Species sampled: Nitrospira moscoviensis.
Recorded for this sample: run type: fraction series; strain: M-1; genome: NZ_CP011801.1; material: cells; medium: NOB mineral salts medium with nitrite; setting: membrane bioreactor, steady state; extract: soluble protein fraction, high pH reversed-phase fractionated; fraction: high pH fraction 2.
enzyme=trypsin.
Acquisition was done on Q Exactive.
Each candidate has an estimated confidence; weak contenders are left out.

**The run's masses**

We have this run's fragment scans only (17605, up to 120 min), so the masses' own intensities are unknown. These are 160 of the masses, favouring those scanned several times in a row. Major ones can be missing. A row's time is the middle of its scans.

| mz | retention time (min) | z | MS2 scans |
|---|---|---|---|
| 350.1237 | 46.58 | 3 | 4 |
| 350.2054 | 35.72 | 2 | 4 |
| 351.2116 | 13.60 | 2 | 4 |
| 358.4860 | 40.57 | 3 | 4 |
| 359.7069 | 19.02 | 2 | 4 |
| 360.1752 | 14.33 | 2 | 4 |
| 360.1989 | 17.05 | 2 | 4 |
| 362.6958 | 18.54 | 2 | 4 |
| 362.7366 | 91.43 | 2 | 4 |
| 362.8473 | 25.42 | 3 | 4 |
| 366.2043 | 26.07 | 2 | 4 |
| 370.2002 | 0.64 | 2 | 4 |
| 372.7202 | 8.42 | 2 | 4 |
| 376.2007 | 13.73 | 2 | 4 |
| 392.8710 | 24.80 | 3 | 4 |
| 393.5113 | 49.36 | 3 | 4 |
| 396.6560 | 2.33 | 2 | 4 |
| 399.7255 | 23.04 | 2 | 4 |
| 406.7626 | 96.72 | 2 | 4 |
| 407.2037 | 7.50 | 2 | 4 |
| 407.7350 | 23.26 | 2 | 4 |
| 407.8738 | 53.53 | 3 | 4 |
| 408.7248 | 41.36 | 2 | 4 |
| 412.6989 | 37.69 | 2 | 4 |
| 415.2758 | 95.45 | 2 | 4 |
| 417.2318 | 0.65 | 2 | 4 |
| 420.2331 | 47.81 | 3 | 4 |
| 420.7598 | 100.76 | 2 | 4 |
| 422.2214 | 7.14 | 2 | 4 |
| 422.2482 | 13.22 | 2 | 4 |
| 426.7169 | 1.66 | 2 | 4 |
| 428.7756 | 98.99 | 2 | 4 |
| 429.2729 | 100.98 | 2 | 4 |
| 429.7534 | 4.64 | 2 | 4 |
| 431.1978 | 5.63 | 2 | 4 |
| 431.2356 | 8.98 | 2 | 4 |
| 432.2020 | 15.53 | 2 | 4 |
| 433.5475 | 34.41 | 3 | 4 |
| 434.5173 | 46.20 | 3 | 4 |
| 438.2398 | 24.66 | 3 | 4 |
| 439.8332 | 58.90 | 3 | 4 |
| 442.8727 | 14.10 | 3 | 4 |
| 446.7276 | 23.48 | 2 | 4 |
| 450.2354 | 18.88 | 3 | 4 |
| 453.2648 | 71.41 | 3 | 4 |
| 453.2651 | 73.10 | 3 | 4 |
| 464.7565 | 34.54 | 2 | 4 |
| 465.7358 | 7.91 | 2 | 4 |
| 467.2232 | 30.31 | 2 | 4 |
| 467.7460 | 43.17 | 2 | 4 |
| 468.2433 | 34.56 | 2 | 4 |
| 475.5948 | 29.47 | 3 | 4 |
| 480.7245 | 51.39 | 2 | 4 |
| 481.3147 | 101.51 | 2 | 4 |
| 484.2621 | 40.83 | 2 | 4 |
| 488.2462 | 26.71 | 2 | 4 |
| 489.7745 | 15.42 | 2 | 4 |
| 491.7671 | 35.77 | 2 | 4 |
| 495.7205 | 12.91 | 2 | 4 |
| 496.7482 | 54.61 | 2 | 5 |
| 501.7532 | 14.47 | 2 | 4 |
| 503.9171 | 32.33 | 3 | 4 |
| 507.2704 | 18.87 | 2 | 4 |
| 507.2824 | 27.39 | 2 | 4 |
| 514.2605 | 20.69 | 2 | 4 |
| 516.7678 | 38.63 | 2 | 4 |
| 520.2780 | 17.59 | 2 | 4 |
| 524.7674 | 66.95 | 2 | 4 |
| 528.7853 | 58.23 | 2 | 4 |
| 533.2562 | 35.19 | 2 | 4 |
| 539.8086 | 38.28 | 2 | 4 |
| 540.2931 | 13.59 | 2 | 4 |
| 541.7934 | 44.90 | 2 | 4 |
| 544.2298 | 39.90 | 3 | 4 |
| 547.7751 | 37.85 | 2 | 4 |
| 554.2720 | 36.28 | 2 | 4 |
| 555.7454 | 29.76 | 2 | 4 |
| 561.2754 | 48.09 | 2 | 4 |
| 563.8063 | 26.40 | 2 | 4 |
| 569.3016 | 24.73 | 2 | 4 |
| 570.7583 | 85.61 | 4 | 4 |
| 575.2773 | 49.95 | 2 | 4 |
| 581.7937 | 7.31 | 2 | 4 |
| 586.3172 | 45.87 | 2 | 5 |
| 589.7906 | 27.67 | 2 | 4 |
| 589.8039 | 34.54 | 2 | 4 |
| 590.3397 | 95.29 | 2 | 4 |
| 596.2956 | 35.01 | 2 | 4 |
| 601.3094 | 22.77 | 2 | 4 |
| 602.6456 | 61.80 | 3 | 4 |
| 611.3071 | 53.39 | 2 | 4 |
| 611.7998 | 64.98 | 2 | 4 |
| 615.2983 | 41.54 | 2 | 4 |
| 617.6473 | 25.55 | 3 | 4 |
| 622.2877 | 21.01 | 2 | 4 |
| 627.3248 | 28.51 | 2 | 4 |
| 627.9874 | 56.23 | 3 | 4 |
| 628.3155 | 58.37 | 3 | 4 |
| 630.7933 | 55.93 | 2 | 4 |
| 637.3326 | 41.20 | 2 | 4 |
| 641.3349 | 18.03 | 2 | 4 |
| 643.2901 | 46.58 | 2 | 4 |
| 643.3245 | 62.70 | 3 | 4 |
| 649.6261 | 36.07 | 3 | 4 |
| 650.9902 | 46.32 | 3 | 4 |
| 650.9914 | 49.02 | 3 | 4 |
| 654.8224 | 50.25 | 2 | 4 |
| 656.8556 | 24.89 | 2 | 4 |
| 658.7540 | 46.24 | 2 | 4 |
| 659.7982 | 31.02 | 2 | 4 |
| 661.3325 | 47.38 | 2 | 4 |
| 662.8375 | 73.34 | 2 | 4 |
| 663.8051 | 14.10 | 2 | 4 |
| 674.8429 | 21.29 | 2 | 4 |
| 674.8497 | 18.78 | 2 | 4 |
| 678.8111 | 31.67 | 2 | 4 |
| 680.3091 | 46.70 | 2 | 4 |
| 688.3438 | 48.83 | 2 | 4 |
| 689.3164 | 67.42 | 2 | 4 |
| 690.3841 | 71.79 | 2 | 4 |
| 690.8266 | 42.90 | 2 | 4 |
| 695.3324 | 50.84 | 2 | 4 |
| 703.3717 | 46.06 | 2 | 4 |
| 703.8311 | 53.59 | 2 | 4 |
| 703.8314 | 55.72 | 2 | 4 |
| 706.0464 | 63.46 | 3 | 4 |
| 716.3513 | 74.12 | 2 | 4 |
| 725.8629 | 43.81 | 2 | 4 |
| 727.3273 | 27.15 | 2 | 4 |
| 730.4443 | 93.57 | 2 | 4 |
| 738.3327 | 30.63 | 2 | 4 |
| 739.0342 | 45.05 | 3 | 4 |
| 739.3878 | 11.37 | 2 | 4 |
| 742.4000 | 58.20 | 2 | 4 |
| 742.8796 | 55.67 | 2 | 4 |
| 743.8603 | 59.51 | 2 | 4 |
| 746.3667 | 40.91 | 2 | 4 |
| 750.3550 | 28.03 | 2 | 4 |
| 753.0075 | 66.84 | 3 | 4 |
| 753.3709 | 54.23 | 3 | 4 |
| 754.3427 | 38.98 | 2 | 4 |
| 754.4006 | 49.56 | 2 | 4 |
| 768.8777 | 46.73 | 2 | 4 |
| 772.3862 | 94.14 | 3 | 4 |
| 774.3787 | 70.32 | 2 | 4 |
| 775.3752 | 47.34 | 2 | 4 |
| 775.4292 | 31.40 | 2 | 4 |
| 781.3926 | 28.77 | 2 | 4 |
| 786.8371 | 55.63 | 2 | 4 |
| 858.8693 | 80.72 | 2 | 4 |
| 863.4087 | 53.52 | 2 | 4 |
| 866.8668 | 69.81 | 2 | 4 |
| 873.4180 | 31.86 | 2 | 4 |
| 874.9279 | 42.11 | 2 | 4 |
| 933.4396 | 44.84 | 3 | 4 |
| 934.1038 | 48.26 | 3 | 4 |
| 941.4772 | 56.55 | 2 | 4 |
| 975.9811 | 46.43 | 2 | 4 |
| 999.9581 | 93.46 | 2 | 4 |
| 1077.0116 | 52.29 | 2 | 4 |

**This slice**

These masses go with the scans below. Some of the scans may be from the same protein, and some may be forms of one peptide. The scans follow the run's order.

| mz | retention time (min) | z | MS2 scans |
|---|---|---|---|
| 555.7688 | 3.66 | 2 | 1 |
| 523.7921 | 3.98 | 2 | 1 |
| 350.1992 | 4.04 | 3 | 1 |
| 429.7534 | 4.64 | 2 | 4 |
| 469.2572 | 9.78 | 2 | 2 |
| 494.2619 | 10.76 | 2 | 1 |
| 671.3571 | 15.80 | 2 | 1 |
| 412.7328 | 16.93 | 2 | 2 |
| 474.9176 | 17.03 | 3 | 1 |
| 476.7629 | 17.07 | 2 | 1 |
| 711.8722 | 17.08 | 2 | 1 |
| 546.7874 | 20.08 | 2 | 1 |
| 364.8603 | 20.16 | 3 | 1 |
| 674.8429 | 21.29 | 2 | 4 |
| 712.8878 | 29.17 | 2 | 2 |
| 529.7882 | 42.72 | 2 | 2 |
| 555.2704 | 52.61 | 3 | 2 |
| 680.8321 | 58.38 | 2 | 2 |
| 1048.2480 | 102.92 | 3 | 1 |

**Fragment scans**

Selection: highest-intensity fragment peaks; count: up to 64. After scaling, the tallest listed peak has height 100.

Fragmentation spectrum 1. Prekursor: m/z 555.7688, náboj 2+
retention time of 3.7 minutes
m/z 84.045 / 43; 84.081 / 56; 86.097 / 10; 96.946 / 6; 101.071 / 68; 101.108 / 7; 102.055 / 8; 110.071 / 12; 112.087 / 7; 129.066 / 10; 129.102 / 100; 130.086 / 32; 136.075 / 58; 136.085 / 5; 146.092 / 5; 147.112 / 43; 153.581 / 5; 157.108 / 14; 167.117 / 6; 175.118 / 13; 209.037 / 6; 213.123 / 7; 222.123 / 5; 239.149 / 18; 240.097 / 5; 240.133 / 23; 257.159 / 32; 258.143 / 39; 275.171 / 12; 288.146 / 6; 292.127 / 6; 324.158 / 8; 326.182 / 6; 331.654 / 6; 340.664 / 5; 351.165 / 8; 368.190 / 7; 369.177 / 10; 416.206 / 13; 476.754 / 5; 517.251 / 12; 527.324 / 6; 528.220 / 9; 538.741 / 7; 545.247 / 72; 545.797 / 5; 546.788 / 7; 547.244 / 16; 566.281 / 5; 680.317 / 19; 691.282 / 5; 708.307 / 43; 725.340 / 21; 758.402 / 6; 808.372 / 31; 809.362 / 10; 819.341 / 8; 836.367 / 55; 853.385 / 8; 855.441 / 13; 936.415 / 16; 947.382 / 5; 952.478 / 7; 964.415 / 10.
ID: RMQEYQQK - 99%
Source protein: Putative Outer membrane chaperone Skp (Modular protein) (NITMOv2_3539, A0A0K2GG71)
What each peak is: 129.102 -> y1-H2O, 545.247 -> b4, 101.071 -> immonium Q, 136.075 -> immonium Y, 84.081 -> immonium K-NH3, 836.367 -> b6, 708.307 -> b5, 84.045 -> immonium E-H2O, 147.112 -> y1, 258.143 -> y2-NH3, 257.159 -> y2-H2O, 130.086 -> y1-NH3, 808.372 -> a6, 680.317 -> a5, 936.415 -> y7-H2O, 416.206 -> b3, 517.251 -> a4, 275.171 -> y2, 964.415 -> b7, 528.220 -> b4-NH3, 102.055 -> immonium E, 819.341 -> b6-NH3, 101.108 -> immonium K, 112.087 -> immonium R-NH3, 288.146 -> b2, 691.282 -> b5-NH3, 566.281 -> y4, 947.382 -> b7-NH3

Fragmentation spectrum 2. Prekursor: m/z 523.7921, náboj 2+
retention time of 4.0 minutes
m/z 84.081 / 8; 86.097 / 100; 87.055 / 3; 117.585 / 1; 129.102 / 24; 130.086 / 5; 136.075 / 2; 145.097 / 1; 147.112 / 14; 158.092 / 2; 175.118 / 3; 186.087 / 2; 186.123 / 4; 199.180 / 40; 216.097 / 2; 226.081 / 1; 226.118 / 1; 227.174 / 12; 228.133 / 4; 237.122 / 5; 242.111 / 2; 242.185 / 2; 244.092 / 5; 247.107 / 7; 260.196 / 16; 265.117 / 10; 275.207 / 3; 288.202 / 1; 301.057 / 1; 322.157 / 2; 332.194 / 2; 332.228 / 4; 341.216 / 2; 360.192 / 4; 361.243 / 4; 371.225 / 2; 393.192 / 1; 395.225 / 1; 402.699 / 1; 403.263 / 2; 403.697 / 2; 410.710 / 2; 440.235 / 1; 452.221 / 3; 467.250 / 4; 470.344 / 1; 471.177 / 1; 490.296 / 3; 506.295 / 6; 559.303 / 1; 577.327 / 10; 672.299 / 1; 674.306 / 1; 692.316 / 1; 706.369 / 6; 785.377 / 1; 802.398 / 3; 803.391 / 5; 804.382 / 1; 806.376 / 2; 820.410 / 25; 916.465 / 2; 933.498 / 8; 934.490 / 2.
ID: ILNESSAGKK - 99%
Source protein: Putative Outer membrane chaperone Skp (Modular protein) (NITMOv2_3539, A0A0K2GG71)
What each peak is: 86.097 -> immonium L/I, 199.180 -> a2, 820.410 -> y8, 129.102 -> y1-H2O, 147.112 -> y1, 227.174 -> b2, 577.327 -> y6, 84.081 -> immonium K-NH3, 933.498 -> y9, 706.369 -> y7, 130.086 -> y1-NH3, 803.391 -> y8-NH3, 244.092 -> int. NE, 186.123 -> int. GK, 228.133 -> int. LN, 467.250 -> y9^2, 332.228 -> y3, 275.207 -> y2, 490.296 -> y5, 87.055 -> immonium N, 802.398 -> y8-H2O, 410.710 -> y8^2, 403.263 -> y4, 341.216 -> b3, 216.097 -> int. SAG, 916.465 -> y9-NH3, 226.081 -> int. NE-H2O

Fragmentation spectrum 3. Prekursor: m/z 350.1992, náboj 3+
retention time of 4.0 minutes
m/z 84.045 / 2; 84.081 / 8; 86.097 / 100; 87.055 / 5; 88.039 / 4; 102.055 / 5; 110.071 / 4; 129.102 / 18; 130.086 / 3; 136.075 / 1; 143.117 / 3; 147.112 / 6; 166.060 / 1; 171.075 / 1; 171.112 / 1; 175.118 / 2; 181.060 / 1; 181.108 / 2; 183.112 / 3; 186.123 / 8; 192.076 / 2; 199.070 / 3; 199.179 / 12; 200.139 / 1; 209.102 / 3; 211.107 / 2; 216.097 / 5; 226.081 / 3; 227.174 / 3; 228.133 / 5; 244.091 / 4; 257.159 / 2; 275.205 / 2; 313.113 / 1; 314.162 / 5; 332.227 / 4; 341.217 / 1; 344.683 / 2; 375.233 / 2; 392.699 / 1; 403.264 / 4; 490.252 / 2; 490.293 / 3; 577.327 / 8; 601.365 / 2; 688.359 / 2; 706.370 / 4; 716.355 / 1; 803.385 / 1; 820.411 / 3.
ID: ILNESSAGKK picked at isotope +2 - 99%
Source protein: Putative Outer membrane chaperone Skp (Modular protein) (NITMOv2_3539, A0A0K2GG71)
What each peak is: 86.097 -> immonium L/I, 129.102 -> y1-H2O, 199.179 -> a2, 84.081 -> immonium K-NH3, 186.123 -> int. GK, 577.327 -> y6, 147.112 -> y1, 102.055 -> immonium E, 87.055 -> immonium N, 216.097 -> int. SAG, 228.133 -> int. LN, 706.370 -> y7, 244.091 -> int. NE, 332.227 -> y3, 403.264 -> y4, 130.086 -> y1-NH3, 226.081 -> int. NE-H2O, 820.411 -> y8, 227.174 -> b2, 490.293 -> y5, 344.683 -> y7-H2O^2, 275.205 -> y2, 84.045 -> immonium E-H2O, 688.359 -> y7-H2O, 257.159 -> int. AGK, 803.385 -> y8-NH3, 200.139 -> int. LN-CO, 341.217 -> b3

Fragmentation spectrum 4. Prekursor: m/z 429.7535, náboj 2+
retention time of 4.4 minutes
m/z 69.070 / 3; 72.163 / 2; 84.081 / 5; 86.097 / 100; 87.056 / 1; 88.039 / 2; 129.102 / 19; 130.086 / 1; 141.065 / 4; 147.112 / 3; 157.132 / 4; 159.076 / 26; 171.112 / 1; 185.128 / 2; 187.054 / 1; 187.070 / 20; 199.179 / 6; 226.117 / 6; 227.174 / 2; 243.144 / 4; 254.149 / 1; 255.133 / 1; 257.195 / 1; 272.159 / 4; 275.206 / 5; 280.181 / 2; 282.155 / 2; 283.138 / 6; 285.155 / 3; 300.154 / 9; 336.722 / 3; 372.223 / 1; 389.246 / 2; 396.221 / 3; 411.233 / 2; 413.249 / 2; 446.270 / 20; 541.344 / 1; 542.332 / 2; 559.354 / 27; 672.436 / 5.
ID: DAILGNKK - 99%
Source protein: Viral histone-like protein (hupB, A0A0K2GIF8)
What each peak is: 86.097 -> immonium L/I, 559.354 -> y5, 159.076 -> a2, 187.070 -> b2, 446.270 -> y4, 129.102 -> y1-H2O, 300.154 -> b3, 199.179 -> int. IL-CO, 672.436 -> y6, 84.081 -> immonium K-NH3, 275.206 -> y2, 243.144 -> int. NK, 157.132 -> int. AI-CO, 272.159 -> a3, 285.155 -> int. LGN, 336.722 -> y6^2, 147.112 -> y1, 227.174 -> int. IL, 413.249 -> int. LGNK, 280.181 -> y5^2, 542.332 -> y5-NH3, 389.246 -> y3, 88.039 -> a1, 185.128 -> int. AI, 87.056 -> immonium N, 130.086 -> y1-NH3, 257.195 -> y2-H2O, 171.112 -> int. LG, 372.223 -> y3-NH3

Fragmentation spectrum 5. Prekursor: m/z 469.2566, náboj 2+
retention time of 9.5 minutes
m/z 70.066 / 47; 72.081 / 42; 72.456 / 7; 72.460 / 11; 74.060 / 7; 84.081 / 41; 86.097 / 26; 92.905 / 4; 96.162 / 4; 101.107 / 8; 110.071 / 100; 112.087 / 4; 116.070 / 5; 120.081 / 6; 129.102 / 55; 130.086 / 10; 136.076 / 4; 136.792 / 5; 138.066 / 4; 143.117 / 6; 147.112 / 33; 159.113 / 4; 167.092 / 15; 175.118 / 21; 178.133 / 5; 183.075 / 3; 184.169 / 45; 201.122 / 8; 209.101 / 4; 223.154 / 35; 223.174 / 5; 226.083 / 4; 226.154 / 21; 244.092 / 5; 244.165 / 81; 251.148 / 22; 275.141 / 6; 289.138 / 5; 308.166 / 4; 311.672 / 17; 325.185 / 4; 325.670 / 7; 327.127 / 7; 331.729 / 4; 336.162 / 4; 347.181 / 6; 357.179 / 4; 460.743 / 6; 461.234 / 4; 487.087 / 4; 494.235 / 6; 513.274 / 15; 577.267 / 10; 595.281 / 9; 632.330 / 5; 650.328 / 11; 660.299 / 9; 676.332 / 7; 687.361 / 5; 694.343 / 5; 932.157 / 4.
ID: HINETVPK - 99%
Source protein: DNA ligase (ATP) (ykoU, A0A0K2GDN5)
What each peak is: 110.071 -> immonium H, 244.165 -> y2, 129.102 -> y1-H2O, 70.066 -> immonium P, 72.081 -> immonium V, 84.081 -> immonium K-NH3, 223.154 -> a2, 147.112 -> y1, 86.097 -> immonium L/I, 251.148 -> b2, 226.154 -> y2-H2O, 577.267 -> b5-H2O, 130.086 -> y1-NH3, 595.281 -> b5, 101.107 -> immonium K, 201.122 -> int. TV, 74.060 -> immonium T, 676.332 -> b6-H2O, 494.235 -> b4, 347.181 -> b3-H2O, 460.743 -> precursor-NH3^2, 289.138 -> b5-H2O^2, 694.343 -> b6, 244.092 -> int. NE, 687.361 -> y6, 226.083 -> int. NE-H2O

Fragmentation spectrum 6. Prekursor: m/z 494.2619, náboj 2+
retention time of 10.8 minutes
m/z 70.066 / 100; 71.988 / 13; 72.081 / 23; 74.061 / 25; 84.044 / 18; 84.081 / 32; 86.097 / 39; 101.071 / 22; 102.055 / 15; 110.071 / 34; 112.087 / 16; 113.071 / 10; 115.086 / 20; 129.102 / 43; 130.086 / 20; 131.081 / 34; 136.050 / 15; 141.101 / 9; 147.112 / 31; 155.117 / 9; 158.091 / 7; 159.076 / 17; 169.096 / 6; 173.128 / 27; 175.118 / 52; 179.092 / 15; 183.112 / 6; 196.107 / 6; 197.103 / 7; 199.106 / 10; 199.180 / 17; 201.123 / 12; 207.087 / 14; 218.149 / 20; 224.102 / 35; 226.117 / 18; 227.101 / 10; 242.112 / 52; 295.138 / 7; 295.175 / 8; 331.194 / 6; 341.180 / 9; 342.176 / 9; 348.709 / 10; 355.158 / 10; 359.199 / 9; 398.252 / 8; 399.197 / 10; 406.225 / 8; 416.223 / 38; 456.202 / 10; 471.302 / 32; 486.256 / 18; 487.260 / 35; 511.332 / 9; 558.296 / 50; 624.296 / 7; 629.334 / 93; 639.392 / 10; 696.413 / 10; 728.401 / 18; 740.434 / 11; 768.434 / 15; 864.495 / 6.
ID: GTTVAAAGPSR - 99%
Source protein: Putative Imidazolonepropionase (NITMOv2_1037, A0A0K2G946)
What each peak is: 70.066 -> immonium P, 175.118 -> y1, 242.112 -> b3-H2O, 558.296 -> y6, 416.223 -> y4, 487.260 -> y5, 131.081 -> a2, 173.128 -> int. TV-CO, 74.061 -> immonium T, 72.081 -> immonium V, 728.401 -> y8, 226.117 -> int. AGP, 159.076 -> b2, 112.087 -> immonium R-NH3, 201.123 -> int. TV, 399.197 -> y4-NH3, 359.199 -> y3, 342.176 -> y3-NH3, 341.180 -> b4-H2O, 406.225 -> y9-H2O^2, 158.091 -> y1-NH3, 183.112 -> int. TV-H2O
Apparently also in the isolation window: RLQLQEAK/2 at m/z 493.29, with 147.112 -> y1, 218.149 -> y2, 398.252 -> b3, 511.332 -> b4, 639.392 -> b5, 768.434 -> b6

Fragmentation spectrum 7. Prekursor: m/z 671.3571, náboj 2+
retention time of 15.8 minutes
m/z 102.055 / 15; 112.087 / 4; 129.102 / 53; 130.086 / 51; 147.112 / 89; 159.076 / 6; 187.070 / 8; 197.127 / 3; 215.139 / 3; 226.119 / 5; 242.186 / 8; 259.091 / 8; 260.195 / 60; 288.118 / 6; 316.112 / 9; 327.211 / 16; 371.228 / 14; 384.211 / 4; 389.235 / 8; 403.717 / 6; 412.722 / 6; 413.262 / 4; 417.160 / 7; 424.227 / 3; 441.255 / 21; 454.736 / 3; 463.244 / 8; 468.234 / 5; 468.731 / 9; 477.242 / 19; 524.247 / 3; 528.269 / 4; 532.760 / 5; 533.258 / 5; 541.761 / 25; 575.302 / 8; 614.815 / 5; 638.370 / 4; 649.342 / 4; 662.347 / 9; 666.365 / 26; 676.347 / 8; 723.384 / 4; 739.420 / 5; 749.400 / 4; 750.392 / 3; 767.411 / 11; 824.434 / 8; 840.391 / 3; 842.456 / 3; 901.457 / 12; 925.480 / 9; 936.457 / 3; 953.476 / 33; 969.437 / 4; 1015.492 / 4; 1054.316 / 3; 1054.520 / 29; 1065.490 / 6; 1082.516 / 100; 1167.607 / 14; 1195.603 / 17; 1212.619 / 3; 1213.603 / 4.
ID: IGRNPQTGEEIK - 99%
Source protein: Viral histone-like protein (hupB, A0A0K2GIF8)
What each peak is: 1082.516 -> b10, 147.112 -> y1, 260.195 -> y2, 129.102 -> y1-H2O, 130.086 -> y1-NH3, 953.476 -> b9, 1054.520 -> a10, 666.365 -> b6, 541.761 -> b10^2, 441.255 -> b4, 477.242 -> b9^2, 1195.603 -> b11, 327.211 -> b3, 102.055 -> immonium E, 371.228 -> y3-H2O, 1167.607 -> a11, 901.457 -> y8, 767.411 -> b7, 925.480 -> a9, 662.347 -> precursor-H2O^2, 468.731 -> b9-NH3^2, 316.112 -> int. GEE, 187.070 -> int. GE, 824.434 -> b8, 242.186 -> y2-H2O, 389.235 -> y3, 676.347 -> y6, 259.091 -> int. EE, 575.302 -> y5, 417.160 -> int. TGEE, 412.722 -> b8^2, 159.076 -> int. TG, 288.118 -> int. TGE, 403.717 -> b8-H2O^2, 1065.490 -> b10-NH3, 533.258 -> b10-H2O^2 isotope, 468.234 -> b9-H2O^2, 226.119 -> int. PQ, 614.815 -> y11^2, 739.420 -> a7, 532.760 -> b10-H2O^2, 649.342 -> b6-NH3, 1015.492 -> y9, 638.370 -> a6, 384.211 -> b7^2, 413.262 -> a4, 749.400 -> b7-H2O, 112.087 -> immonium R-NH3, 750.392 -> b7-NH3, 424.227 -> b4-NH3, 936.457 -> b9-NH3

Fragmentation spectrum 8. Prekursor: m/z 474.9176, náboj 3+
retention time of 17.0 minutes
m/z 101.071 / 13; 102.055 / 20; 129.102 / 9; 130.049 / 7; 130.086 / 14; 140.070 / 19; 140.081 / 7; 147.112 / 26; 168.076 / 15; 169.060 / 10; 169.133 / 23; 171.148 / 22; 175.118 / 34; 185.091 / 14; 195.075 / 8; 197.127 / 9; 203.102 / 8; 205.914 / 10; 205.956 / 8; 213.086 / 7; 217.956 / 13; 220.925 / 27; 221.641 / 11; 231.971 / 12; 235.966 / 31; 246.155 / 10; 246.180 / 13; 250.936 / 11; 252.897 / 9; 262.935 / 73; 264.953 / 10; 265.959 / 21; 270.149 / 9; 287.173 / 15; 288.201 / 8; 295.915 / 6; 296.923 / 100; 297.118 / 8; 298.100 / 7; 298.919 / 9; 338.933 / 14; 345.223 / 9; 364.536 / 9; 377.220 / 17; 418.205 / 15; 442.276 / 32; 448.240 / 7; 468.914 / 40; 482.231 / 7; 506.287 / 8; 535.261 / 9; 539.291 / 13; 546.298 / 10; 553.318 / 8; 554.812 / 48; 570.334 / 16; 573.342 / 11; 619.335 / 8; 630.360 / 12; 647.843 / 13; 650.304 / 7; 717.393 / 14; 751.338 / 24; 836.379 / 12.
ID: QGEPVRADQPVAR - 99%
Source protein: KOW domain-containing protein (NITMOv2_3301, A0A0K2GFR2)
What each peak is: 554.812 -> y10^2, 468.914 -> precursor-H2O^3, 175.118 -> y1, 442.276 -> y4, 102.055 -> immonium E, 570.334 -> y5, 168.076 -> b2-H2O, 418.205 -> b8-H2O^2, 101.071 -> a1, 539.291 -> int. PVRAD, 647.843 -> y12^2, 836.379 -> b8-NH3, 221.641 -> y4^2, 246.155 -> y2, 546.298 -> y10-NH3^2, 169.060 -> b2-NH3, 345.223 -> y3, 506.287 -> y9^2, 619.335 -> y11^2, 297.118 -> b3-H2O, 482.231 -> b9-H2O^2, 448.240 -> y8-NH3^2, 298.100 -> b3-NH3
Apparently also in the isolation window: ETSGPVMVK/2 at m/z 474.25, with 147.112 -> y1, 246.180 -> y2, 377.220 -> y3, 573.342 -> y5, 630.360 -> y6, 717.393 -> y7

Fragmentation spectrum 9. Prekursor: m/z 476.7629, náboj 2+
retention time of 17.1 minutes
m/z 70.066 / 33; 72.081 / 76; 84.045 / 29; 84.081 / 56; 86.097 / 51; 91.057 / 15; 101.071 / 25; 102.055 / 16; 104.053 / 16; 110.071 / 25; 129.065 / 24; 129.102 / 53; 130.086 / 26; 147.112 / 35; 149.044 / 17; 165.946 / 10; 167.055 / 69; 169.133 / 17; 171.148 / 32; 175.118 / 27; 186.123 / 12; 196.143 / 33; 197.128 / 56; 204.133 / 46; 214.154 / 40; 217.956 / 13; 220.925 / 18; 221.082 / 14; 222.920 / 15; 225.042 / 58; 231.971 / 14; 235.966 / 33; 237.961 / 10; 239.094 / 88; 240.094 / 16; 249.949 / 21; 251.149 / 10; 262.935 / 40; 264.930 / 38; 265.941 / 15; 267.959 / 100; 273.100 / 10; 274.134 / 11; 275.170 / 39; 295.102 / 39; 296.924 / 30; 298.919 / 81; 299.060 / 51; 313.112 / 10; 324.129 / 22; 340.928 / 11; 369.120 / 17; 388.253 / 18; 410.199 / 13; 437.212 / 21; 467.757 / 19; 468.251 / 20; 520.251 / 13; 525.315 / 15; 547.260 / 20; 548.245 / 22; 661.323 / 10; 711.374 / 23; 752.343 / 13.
ID: QIADHLAGK - 99%
Source protein: Viral histone-like protein (hupB, A0A0K2GIF8)
What each peak is: 84.081 -> immonium K-NH3, 129.102 -> y1-H2O, 86.097 -> immonium L/I, 204.133 -> y2, 214.154 -> a2, 275.170 -> y3, 147.112 -> y1, 84.045 -> immonium Q-NH3, 130.086 -> y1-NH3, 101.071 -> a1, 110.071 -> immonium H, 711.374 -> y7, 548.245 -> b5-NH3, 324.129 -> int. ADH, 437.212 -> int. IADH, 547.260 -> b5-H2O, 468.251 -> precursor-NH3^2, 467.757 -> precursor-H2O^2, 388.253 -> y4, 525.315 -> y5, 410.199 -> b4-H2O, 186.123 -> y2-H2O, 274.134 -> b5-H2O^2, 661.323 -> b6-NH3

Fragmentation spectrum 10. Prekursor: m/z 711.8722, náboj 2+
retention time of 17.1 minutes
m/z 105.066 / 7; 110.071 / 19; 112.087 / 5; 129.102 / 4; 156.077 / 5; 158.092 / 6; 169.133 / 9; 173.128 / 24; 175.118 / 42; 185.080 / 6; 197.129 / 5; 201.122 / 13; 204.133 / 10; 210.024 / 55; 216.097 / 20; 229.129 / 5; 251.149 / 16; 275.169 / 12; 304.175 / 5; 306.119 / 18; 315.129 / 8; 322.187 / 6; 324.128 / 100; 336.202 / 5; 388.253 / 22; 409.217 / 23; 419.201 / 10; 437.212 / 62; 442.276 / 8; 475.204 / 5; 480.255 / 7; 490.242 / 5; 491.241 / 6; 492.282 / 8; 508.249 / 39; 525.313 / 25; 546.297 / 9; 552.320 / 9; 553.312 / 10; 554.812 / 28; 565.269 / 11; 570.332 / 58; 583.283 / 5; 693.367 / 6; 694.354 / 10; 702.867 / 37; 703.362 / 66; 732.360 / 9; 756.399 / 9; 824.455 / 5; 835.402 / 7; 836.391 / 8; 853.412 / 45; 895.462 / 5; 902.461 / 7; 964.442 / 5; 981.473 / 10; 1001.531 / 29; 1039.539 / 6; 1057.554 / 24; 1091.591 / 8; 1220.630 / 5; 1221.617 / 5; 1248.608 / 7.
The same neutral mass as scan 8, in a different charge state and at about the same time. The peaks in common include that scan's y1, y4, y5 and y10^2.
ID: QGEPVRADQPVAR - 90%
Source protein: KOW domain-containing protein (NITMOv2_3301, A0A0K2GFR2)
What each peak is: 703.362 -> precursor-NH3^2, 570.332 -> y5, 853.412 -> b8, 175.118 -> y1, 702.867 -> precursor-H2O^2, 554.812 -> y10^2, 553.312 -> y5-NH3, 981.473 -> b9, 756.399 -> y7, 546.297 -> y10-NH3^2, 442.276 -> y4, 315.129 -> b3, 1091.591 -> y10-NH3, 836.391 -> b8-NH3, 835.402 -> b8-H2O, 491.241 -> b9^2, 158.092 -> a2, 964.442 -> b9-NH3, 112.087 -> immonium R-NH3, 895.462 -> y8-NH3, 229.129 -> y2-NH3, 1220.630 -> y11-NH3

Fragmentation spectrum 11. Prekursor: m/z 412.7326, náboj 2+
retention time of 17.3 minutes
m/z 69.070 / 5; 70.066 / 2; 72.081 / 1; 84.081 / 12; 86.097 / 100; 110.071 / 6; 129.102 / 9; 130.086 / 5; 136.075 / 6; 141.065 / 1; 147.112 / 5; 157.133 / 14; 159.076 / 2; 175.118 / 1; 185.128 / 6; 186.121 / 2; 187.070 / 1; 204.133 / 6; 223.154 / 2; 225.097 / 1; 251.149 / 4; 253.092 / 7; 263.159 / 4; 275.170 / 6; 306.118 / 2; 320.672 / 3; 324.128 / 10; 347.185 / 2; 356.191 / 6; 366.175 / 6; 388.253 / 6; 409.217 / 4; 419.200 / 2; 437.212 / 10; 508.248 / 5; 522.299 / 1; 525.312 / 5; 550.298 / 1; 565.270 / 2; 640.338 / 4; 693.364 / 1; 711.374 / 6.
Compared with scan 9, the neutral mass is about 128.06 Da lighter. Recurring here: that scan's y1, y2, y3, y4, y5 and y7.
ID: IADHLAGK - 99%
Source protein: Viral histone-like protein (hupB, A0A0K2GIF8)
What each peak is: 86.097 -> immonium L/I, 157.133 -> a2, 84.081 -> immonium K-NH3, 324.128 -> int. ADH, 437.212 -> b4, 129.102 -> y1-H2O, 253.092 -> int. DH, 356.191 -> y7^2, 275.170 -> y3, 204.133 -> y2, 388.253 -> y4, 110.071 -> immonium H, 366.175 -> int. DHL, 711.374 -> y7, 185.128 -> b2, 147.112 -> y1, 525.312 -> y5, 130.086 -> y1-NH3, 409.217 -> a4, 263.159 -> y5^2, 640.338 -> y6, 251.149 -> int. HL, 320.672 -> y6^2, 186.121 -> y2-H2O, 223.154 -> int. HL-CO, 159.076 -> int. AD-CO, 347.185 -> y7-H2O^2, 419.200 -> b4-H2O, 187.070 -> int. AD, 225.097 -> int. DH-CO, 550.298 -> b5, 522.299 -> a5, 693.364 -> y7-H2O

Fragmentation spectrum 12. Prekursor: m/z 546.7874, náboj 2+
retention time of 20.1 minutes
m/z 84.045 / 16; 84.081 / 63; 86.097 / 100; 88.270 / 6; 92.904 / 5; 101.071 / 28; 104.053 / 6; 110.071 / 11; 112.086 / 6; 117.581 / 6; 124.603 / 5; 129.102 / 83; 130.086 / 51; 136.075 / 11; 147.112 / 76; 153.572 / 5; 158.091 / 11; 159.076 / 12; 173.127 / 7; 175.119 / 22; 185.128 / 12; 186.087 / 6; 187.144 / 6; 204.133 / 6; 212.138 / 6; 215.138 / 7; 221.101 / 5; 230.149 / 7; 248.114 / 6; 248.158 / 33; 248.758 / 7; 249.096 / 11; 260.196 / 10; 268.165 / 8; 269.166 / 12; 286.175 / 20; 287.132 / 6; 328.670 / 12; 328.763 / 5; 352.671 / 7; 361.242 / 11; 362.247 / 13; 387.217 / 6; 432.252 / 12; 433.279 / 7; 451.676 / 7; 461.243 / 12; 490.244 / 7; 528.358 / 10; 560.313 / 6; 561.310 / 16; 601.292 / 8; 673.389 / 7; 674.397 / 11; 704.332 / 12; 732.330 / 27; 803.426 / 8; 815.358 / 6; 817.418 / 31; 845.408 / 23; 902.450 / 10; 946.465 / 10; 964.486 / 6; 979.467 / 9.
ID: LSDREMLTK - 99%
Source protein: Phosphoribosylaminoimidazole-succinocarboxamide synthase (purC, A0A0K2G9W0)
What each peak is: 86.097 -> immonium L/I, 129.102 -> y1-H2O, 147.112 -> y1, 84.081 -> immonium K-NH3, 130.086 -> y1-NH3, 248.158 -> y2, 817.418 -> a7, 732.330 -> b6, 845.408 -> b7, 84.045 -> immonium E-H2O, 704.332 -> a6, 361.242 -> y3, 946.465 -> b8, 601.292 -> b5, 173.127 -> a2, 230.149 -> y2-H2O, 490.244 -> y8^2, 112.086 -> immonium R-NH3, 104.053 -> immonium M

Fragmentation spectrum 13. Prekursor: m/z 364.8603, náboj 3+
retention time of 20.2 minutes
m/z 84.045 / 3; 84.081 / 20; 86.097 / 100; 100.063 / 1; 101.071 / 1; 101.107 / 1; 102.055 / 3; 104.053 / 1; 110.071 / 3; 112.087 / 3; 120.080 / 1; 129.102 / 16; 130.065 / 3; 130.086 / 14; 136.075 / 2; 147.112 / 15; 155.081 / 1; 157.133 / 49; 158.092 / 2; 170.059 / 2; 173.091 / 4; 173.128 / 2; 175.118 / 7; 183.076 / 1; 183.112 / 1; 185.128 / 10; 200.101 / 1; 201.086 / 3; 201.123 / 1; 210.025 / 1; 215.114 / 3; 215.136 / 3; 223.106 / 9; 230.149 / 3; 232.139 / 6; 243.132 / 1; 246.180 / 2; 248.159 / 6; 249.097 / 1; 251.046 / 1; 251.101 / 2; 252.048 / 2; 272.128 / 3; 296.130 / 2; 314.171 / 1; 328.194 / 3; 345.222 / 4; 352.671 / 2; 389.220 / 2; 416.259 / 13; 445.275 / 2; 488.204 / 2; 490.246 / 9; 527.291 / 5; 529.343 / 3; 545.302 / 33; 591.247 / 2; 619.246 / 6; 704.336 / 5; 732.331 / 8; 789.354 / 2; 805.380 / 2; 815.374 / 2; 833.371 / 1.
Same neutral mass as scan 12, at another charge and at about the same time. Recurring here: scan 12's b6, y1, y2 and y8^2.
ID: LSDREMLTK - 99%
Source protein: Phosphoribosylaminoimidazole-succinocarboxamide synthase (purC, A0A0K2G9W0)
What each peak is: 86.097 -> immonium L/I, 84.081 -> immonium K-NH3, 129.102 -> y1-H2O, 147.112 -> y1, 130.086 -> y1-NH3, 490.246 -> y8^2, 732.331 -> b6, 248.159 -> y2, 704.336 -> a6, 230.149 -> y2-H2O, 84.045 -> immonium E-H2O, 102.055 -> immonium E, 112.087 -> immonium R-NH3, 173.128 -> a2, 389.220 -> y6^2, 101.107 -> immonium K, 104.053 -> immonium M, 183.112 -> b2-H2O, 201.123 -> b2

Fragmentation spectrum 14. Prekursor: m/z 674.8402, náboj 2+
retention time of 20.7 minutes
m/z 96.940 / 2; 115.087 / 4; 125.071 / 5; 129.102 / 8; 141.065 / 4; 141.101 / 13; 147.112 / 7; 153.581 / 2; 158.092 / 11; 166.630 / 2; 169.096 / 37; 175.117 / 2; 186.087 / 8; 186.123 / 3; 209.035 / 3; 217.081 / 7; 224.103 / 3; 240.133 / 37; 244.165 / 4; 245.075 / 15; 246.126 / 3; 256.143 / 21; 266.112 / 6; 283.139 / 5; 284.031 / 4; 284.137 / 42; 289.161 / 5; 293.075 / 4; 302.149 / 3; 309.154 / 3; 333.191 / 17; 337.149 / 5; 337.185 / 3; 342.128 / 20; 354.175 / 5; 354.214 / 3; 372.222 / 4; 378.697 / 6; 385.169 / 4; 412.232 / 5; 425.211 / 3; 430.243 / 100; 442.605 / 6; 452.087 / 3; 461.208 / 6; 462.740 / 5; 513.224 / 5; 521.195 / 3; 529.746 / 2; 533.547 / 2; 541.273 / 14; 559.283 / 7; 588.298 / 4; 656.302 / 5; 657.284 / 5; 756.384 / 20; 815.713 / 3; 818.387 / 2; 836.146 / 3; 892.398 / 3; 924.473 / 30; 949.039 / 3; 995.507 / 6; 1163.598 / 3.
ID: NAPAAPAPATDQPK - 99%
Source protein: Protein-export membrane protein SecG (secG, A0A0K2G8Z0)
What each peak is: 240.133 -> int. APA, 924.473 -> y9, 756.384 -> y7, 158.092 -> a2, 186.087 -> b2, 129.102 -> y1-H2O, 147.112 -> y1, 995.507 -> y10, 266.112 -> b3-NH3, 378.697 -> y7^2, 337.149 -> b4-NH3, 513.224 -> int. PATDQ, 283.139 -> b3, 354.175 -> b4, 462.740 -> y9^2, 244.165 -> y2, 372.222 -> y3, 588.298 -> y5, 385.169 -> int. PATD, 425.211 -> b5, 1163.598 -> y12, 337.185 -> int. PAAP, 354.214 -> y3-H2O

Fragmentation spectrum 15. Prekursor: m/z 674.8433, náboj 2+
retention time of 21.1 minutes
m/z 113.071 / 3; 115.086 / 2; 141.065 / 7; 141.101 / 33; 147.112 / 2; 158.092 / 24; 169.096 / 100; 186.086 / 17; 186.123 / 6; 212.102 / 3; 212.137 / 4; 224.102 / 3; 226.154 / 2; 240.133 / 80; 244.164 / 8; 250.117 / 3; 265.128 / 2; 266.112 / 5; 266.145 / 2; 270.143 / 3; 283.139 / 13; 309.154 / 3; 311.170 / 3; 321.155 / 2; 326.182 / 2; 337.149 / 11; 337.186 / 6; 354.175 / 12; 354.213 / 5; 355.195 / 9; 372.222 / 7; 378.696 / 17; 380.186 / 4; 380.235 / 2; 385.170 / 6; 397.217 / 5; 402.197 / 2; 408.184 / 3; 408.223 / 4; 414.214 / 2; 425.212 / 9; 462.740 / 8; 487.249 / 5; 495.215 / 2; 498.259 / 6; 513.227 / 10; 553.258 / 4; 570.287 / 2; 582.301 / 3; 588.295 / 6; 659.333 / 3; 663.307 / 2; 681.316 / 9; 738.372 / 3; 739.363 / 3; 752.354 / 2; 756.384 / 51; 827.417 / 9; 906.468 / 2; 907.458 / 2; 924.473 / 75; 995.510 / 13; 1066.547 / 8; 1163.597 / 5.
Same precursor as scan 14 and at about the same time. The peaks in common include scan 14's y3, y5, y7, y7^2, y9, y9^2, y10 and y12.
ID: NAPAAPAPATDQPK - 99%
Source protein: Protein-export membrane protein SecG (secG, A0A0K2G8Z0)
What each peak is: 169.096 -> int. AP, 240.133 -> int. APA, 924.473 -> y9, 756.384 -> y7, 141.101 -> int. AP-CO, 158.092 -> a2, 378.696 -> y7^2, 186.086 -> b2, 995.510 -> y10, 283.139 -> b3, 354.175 -> b4, 337.149 -> b4-NH3, 513.227 -> int. PATDQ, 827.417 -> y8, 425.212 -> b5, 355.195 -> y3-NH3, 244.164 -> y2, 1066.547 -> y11, 462.740 -> y9^2, 372.222 -> y3, 385.170 -> int. PATD, 588.295 -> y5, 337.186 -> int. PAAP, 498.259 -> y10^2, 1163.597 -> y12, 354.213 -> y3-H2O, 266.112 -> b3-NH3, 397.217 -> a5, 487.249 -> y4, 553.258 -> int. PAPATD, 408.223 -> int. PAAPA, 582.301 -> y12^2, 270.143 -> int. PAT, 311.170 -> int. APAA, 659.333 -> y6, 408.184 -> b5-NH3, 739.363 -> y7-NH3, 738.372 -> y7-H2O, 906.468 -> y9-H2O, 326.182 -> a4, 265.128 -> b3-H2O, 226.154 -> y2-H2O, 414.214 -> y8^2, 147.112 -> y1, 570.287 -> y5-H2O

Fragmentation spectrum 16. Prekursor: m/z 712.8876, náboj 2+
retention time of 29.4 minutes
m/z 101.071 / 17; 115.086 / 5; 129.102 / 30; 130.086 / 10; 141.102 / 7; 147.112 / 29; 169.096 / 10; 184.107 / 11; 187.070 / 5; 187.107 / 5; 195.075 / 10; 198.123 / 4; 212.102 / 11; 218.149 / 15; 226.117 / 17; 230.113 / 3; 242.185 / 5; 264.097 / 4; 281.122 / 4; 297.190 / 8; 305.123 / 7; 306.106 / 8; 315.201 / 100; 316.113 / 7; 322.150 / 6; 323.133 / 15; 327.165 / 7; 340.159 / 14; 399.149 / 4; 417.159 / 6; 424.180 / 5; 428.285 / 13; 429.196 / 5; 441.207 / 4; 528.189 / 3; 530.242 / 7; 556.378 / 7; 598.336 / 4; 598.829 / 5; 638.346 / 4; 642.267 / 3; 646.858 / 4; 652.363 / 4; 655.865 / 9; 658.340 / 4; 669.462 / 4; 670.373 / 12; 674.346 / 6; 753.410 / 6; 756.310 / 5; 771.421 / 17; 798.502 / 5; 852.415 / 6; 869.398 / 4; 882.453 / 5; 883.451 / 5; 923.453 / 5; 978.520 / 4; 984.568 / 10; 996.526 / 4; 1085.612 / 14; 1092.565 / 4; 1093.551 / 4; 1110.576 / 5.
ID: NPQTGEEIKIPAK - 99%
Source protein: Viral histone-like protein (hupB, A0A0K2GIF8)
What each peak is: 315.201 -> y3, 129.102 -> y1-H2O, 147.112 -> y1, 226.117 -> int. PQ, 101.071 -> immonium Q, 323.133 -> b3-NH3, 218.149 -> y2, 340.159 -> b3, 1085.612 -> y10, 428.285 -> y4, 184.107 -> a2, 212.102 -> b2, 169.096 -> int. PA, 130.086 -> y1-NH3, 984.568 -> y9, 195.075 -> b2-NH3, 655.865 -> y12^2, 297.190 -> y3-H2O, 327.165 -> int. PQT, 556.378 -> y5, 316.113 -> int. GEE, 141.102 -> int. PA-CO, 322.150 -> b3-H2O, 417.159 -> int. TGEE, 424.180 -> b4-NH3, 598.829 -> y11-NH3^2, 1110.576 -> b10, 242.185 -> int. IK, 187.070 -> int. GE, 429.196 -> int. GEEI, 798.502 -> y7, 756.310 -> b7, 441.207 -> b4, 646.858 -> y12-H2O^2, 598.336 -> y11-H2O^2, 669.462 -> y6, 198.123 -> int. PQ-CO, 869.398 -> b8, 1093.551 -> b10-NH3, 1092.565 -> b10-H2O, 230.113 -> int. QT, 642.267 -> int. PQTGEE

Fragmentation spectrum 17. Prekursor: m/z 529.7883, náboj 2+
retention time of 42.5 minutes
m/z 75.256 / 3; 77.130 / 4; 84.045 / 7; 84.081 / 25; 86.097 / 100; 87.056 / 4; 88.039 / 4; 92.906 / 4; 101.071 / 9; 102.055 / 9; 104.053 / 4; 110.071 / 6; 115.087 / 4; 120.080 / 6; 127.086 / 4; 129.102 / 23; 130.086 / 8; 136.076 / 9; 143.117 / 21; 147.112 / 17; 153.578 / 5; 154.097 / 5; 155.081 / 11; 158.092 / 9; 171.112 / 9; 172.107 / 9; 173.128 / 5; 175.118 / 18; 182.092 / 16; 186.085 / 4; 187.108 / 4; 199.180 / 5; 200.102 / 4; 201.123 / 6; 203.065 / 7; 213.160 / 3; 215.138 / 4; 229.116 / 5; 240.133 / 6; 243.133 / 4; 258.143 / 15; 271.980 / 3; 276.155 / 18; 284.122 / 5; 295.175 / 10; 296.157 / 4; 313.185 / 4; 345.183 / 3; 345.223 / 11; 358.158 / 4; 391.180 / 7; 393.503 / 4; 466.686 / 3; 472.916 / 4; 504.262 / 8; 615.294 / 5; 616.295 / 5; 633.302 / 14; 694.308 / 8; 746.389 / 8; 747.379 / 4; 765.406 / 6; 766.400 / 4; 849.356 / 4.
ID: QALIELDEK - 99%
Source protein: Putative Outer membrane chaperone Skp (Modular protein) (NITMOv2_3539, A0A0K2GG71)
What each peak is: 86.097 -> immonium L/I, 84.081 -> immonium K-NH3, 129.102 -> y1-H2O, 276.155 -> y2, 147.112 -> y1, 182.092 -> b2-H2O, 258.143 -> y2-H2O, 633.302 -> y5, 295.175 -> b3-H2O, 101.071 -> a1, 172.107 -> a2, 102.055 -> immonium E, 130.086 -> y1-NH3, 504.262 -> y4, 746.389 -> y6, 84.045 -> immonium E-H2O, 391.180 -> y3, 201.123 -> int. LD-CO, 765.406 -> b7-H2O, 229.116 -> int. LD, 615.294 -> y5-H2O, 215.138 -> int. IE-CO, 296.157 -> b3-NH3, 766.400 -> b7-NH3, 243.133 -> int. IE, 88.039 -> immonium D, 358.158 -> int. ELD, 200.102 -> b2, 313.185 -> b3

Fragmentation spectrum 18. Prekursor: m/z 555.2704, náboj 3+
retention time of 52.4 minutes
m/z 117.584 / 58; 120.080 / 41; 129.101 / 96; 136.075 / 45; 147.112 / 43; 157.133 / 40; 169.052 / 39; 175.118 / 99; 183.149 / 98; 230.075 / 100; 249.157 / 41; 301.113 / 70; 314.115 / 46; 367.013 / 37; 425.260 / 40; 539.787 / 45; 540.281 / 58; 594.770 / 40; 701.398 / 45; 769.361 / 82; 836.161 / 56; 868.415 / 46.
ID: NDALGDPLVNDDHLR - 99%
Source protein: Phosphoribosylaminoimidazole-succinocarboxamide synthase (purC, A0A0K2G9W0)
What each peak is: 230.075 -> b2, 175.118 -> y1, 769.361 -> y6, 301.113 -> b3, 540.281 -> y4, 868.415 -> y7, 539.787 -> y9^2, 425.260 -> y3

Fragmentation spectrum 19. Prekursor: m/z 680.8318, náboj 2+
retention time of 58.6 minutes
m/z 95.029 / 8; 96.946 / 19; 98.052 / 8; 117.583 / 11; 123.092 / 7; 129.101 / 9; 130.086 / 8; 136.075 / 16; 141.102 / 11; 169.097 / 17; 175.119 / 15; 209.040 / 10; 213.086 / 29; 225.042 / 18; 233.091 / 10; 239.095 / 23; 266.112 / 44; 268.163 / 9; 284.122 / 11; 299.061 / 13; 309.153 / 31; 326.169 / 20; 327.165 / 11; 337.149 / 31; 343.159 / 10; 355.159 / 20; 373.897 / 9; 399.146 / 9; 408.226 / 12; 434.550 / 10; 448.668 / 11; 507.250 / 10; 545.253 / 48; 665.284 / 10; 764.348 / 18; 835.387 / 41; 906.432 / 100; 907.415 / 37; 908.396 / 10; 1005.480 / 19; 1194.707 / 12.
ID: no confident match

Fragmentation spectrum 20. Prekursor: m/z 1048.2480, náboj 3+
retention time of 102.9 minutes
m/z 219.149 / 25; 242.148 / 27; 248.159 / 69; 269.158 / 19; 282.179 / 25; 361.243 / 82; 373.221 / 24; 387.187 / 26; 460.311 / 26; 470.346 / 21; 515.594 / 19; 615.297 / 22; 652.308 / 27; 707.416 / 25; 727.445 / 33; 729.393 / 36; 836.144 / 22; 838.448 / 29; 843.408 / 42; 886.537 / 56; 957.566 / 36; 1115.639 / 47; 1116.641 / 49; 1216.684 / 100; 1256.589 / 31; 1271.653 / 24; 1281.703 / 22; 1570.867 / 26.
ID: VSIADELDPFKIQLLGSVTGTAGQQLVITK picked at isotope +1 - 90%
Source protein: Uncharacterized protein (NITMOv2_1108, A0A0K2G9K5)
What each peak is: 1216.684 -> y12, 361.243 -> y3, 248.159 -> y2, 886.537 -> y8, 1116.641 -> y11 isotope, 1115.639 -> y11, 843.408 -> b8, 957.566 -> y9, 727.445 -> int. PFKIQL, 242.148 -> int. IQ, 387.187 -> int. SIAD, 460.311 -> y4, 282.179 -> b3-H2O, 373.221 -> int. PFK, 615.297 -> b6

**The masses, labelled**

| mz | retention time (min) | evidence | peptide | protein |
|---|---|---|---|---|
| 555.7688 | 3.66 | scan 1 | RMQEYQQK | Putative Outer membrane chaperone Skp (Modular protein) (A0A0K2GG71) |
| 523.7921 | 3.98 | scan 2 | ILNESSAGKK | Putative Outer membrane chaperone Skp (Modular protein) (A0A0K2GG71) |
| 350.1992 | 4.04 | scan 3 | ILNESSAGKK picked at isotope +2 | Putative Outer membrane chaperone Skp (Modular protein) (A0A0K2GG71) |
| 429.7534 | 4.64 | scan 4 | DAILGNKK | hupB |
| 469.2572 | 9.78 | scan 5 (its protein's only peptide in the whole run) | HINETVPK | ykoU (rests on one peptide) |
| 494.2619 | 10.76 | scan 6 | GTTVAAAGPSR | Putative Imidazolonepropionase (A0A0K2G946) |
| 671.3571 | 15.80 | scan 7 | IGRNPQTGEEIK | hupB |
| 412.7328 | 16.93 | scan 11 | IADHLAGK | hupB |
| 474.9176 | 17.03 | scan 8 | QGEPVRADQPVAR | KOW domain-containing protein (A0A0K2GFR2) |
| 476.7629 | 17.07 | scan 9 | QIADHLAGK | hupB |
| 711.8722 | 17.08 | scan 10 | QGEPVRADQPVAR | KOW domain-containing protein (A0A0K2GFR2) |
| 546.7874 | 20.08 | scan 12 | LSDREMLTK | purC |
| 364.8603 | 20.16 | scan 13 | LSDREMLTK | purC |
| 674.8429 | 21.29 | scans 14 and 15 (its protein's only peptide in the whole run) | NAPAAPAPATDQPK | secG (rests on one peptide) |
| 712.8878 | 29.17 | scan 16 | NPQTGEEIKIPAK | hupB |
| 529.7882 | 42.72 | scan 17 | QALIELDEK | Putative Outer membrane chaperone Skp (Modular protein) (A0A0K2GG71) |
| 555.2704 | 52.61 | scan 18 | NDALGDPLVNDDHLR | purC |
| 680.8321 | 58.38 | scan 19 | unknown | - |
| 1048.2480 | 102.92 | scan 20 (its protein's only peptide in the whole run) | VSIADELDPFKIQLLGSVTGTAGQQLVITK picked at isotope +1 | Uncharacterized protein (A0A0K2G9K5) (rests on one peptide) |

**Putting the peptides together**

- Scans 1, 2, 3 and 17: 3 peptides of Putative Outer membrane chaperone Skp (Modular protein) (NITMOv2_3539, A0A0K2GG71). These scans cover residues 99-108, 121-129 and 160-167 of its 237 residues.
- Scans 4, 7, 9, 11 and 16: 5 peptides of Viral histone-like protein (hupB, A0A0K2GIF8). These scans cover residues 9-17, 61-76 and 89-96 of its 96 residues.
- Scans 12, 13 and 18: 2 peptides of Phosphoribosylaminoimidazole-succinocarboxamide synthase (purC, A0A0K2G9W0). These scans cover residues 75-83 and 125-139 of its 235 residues.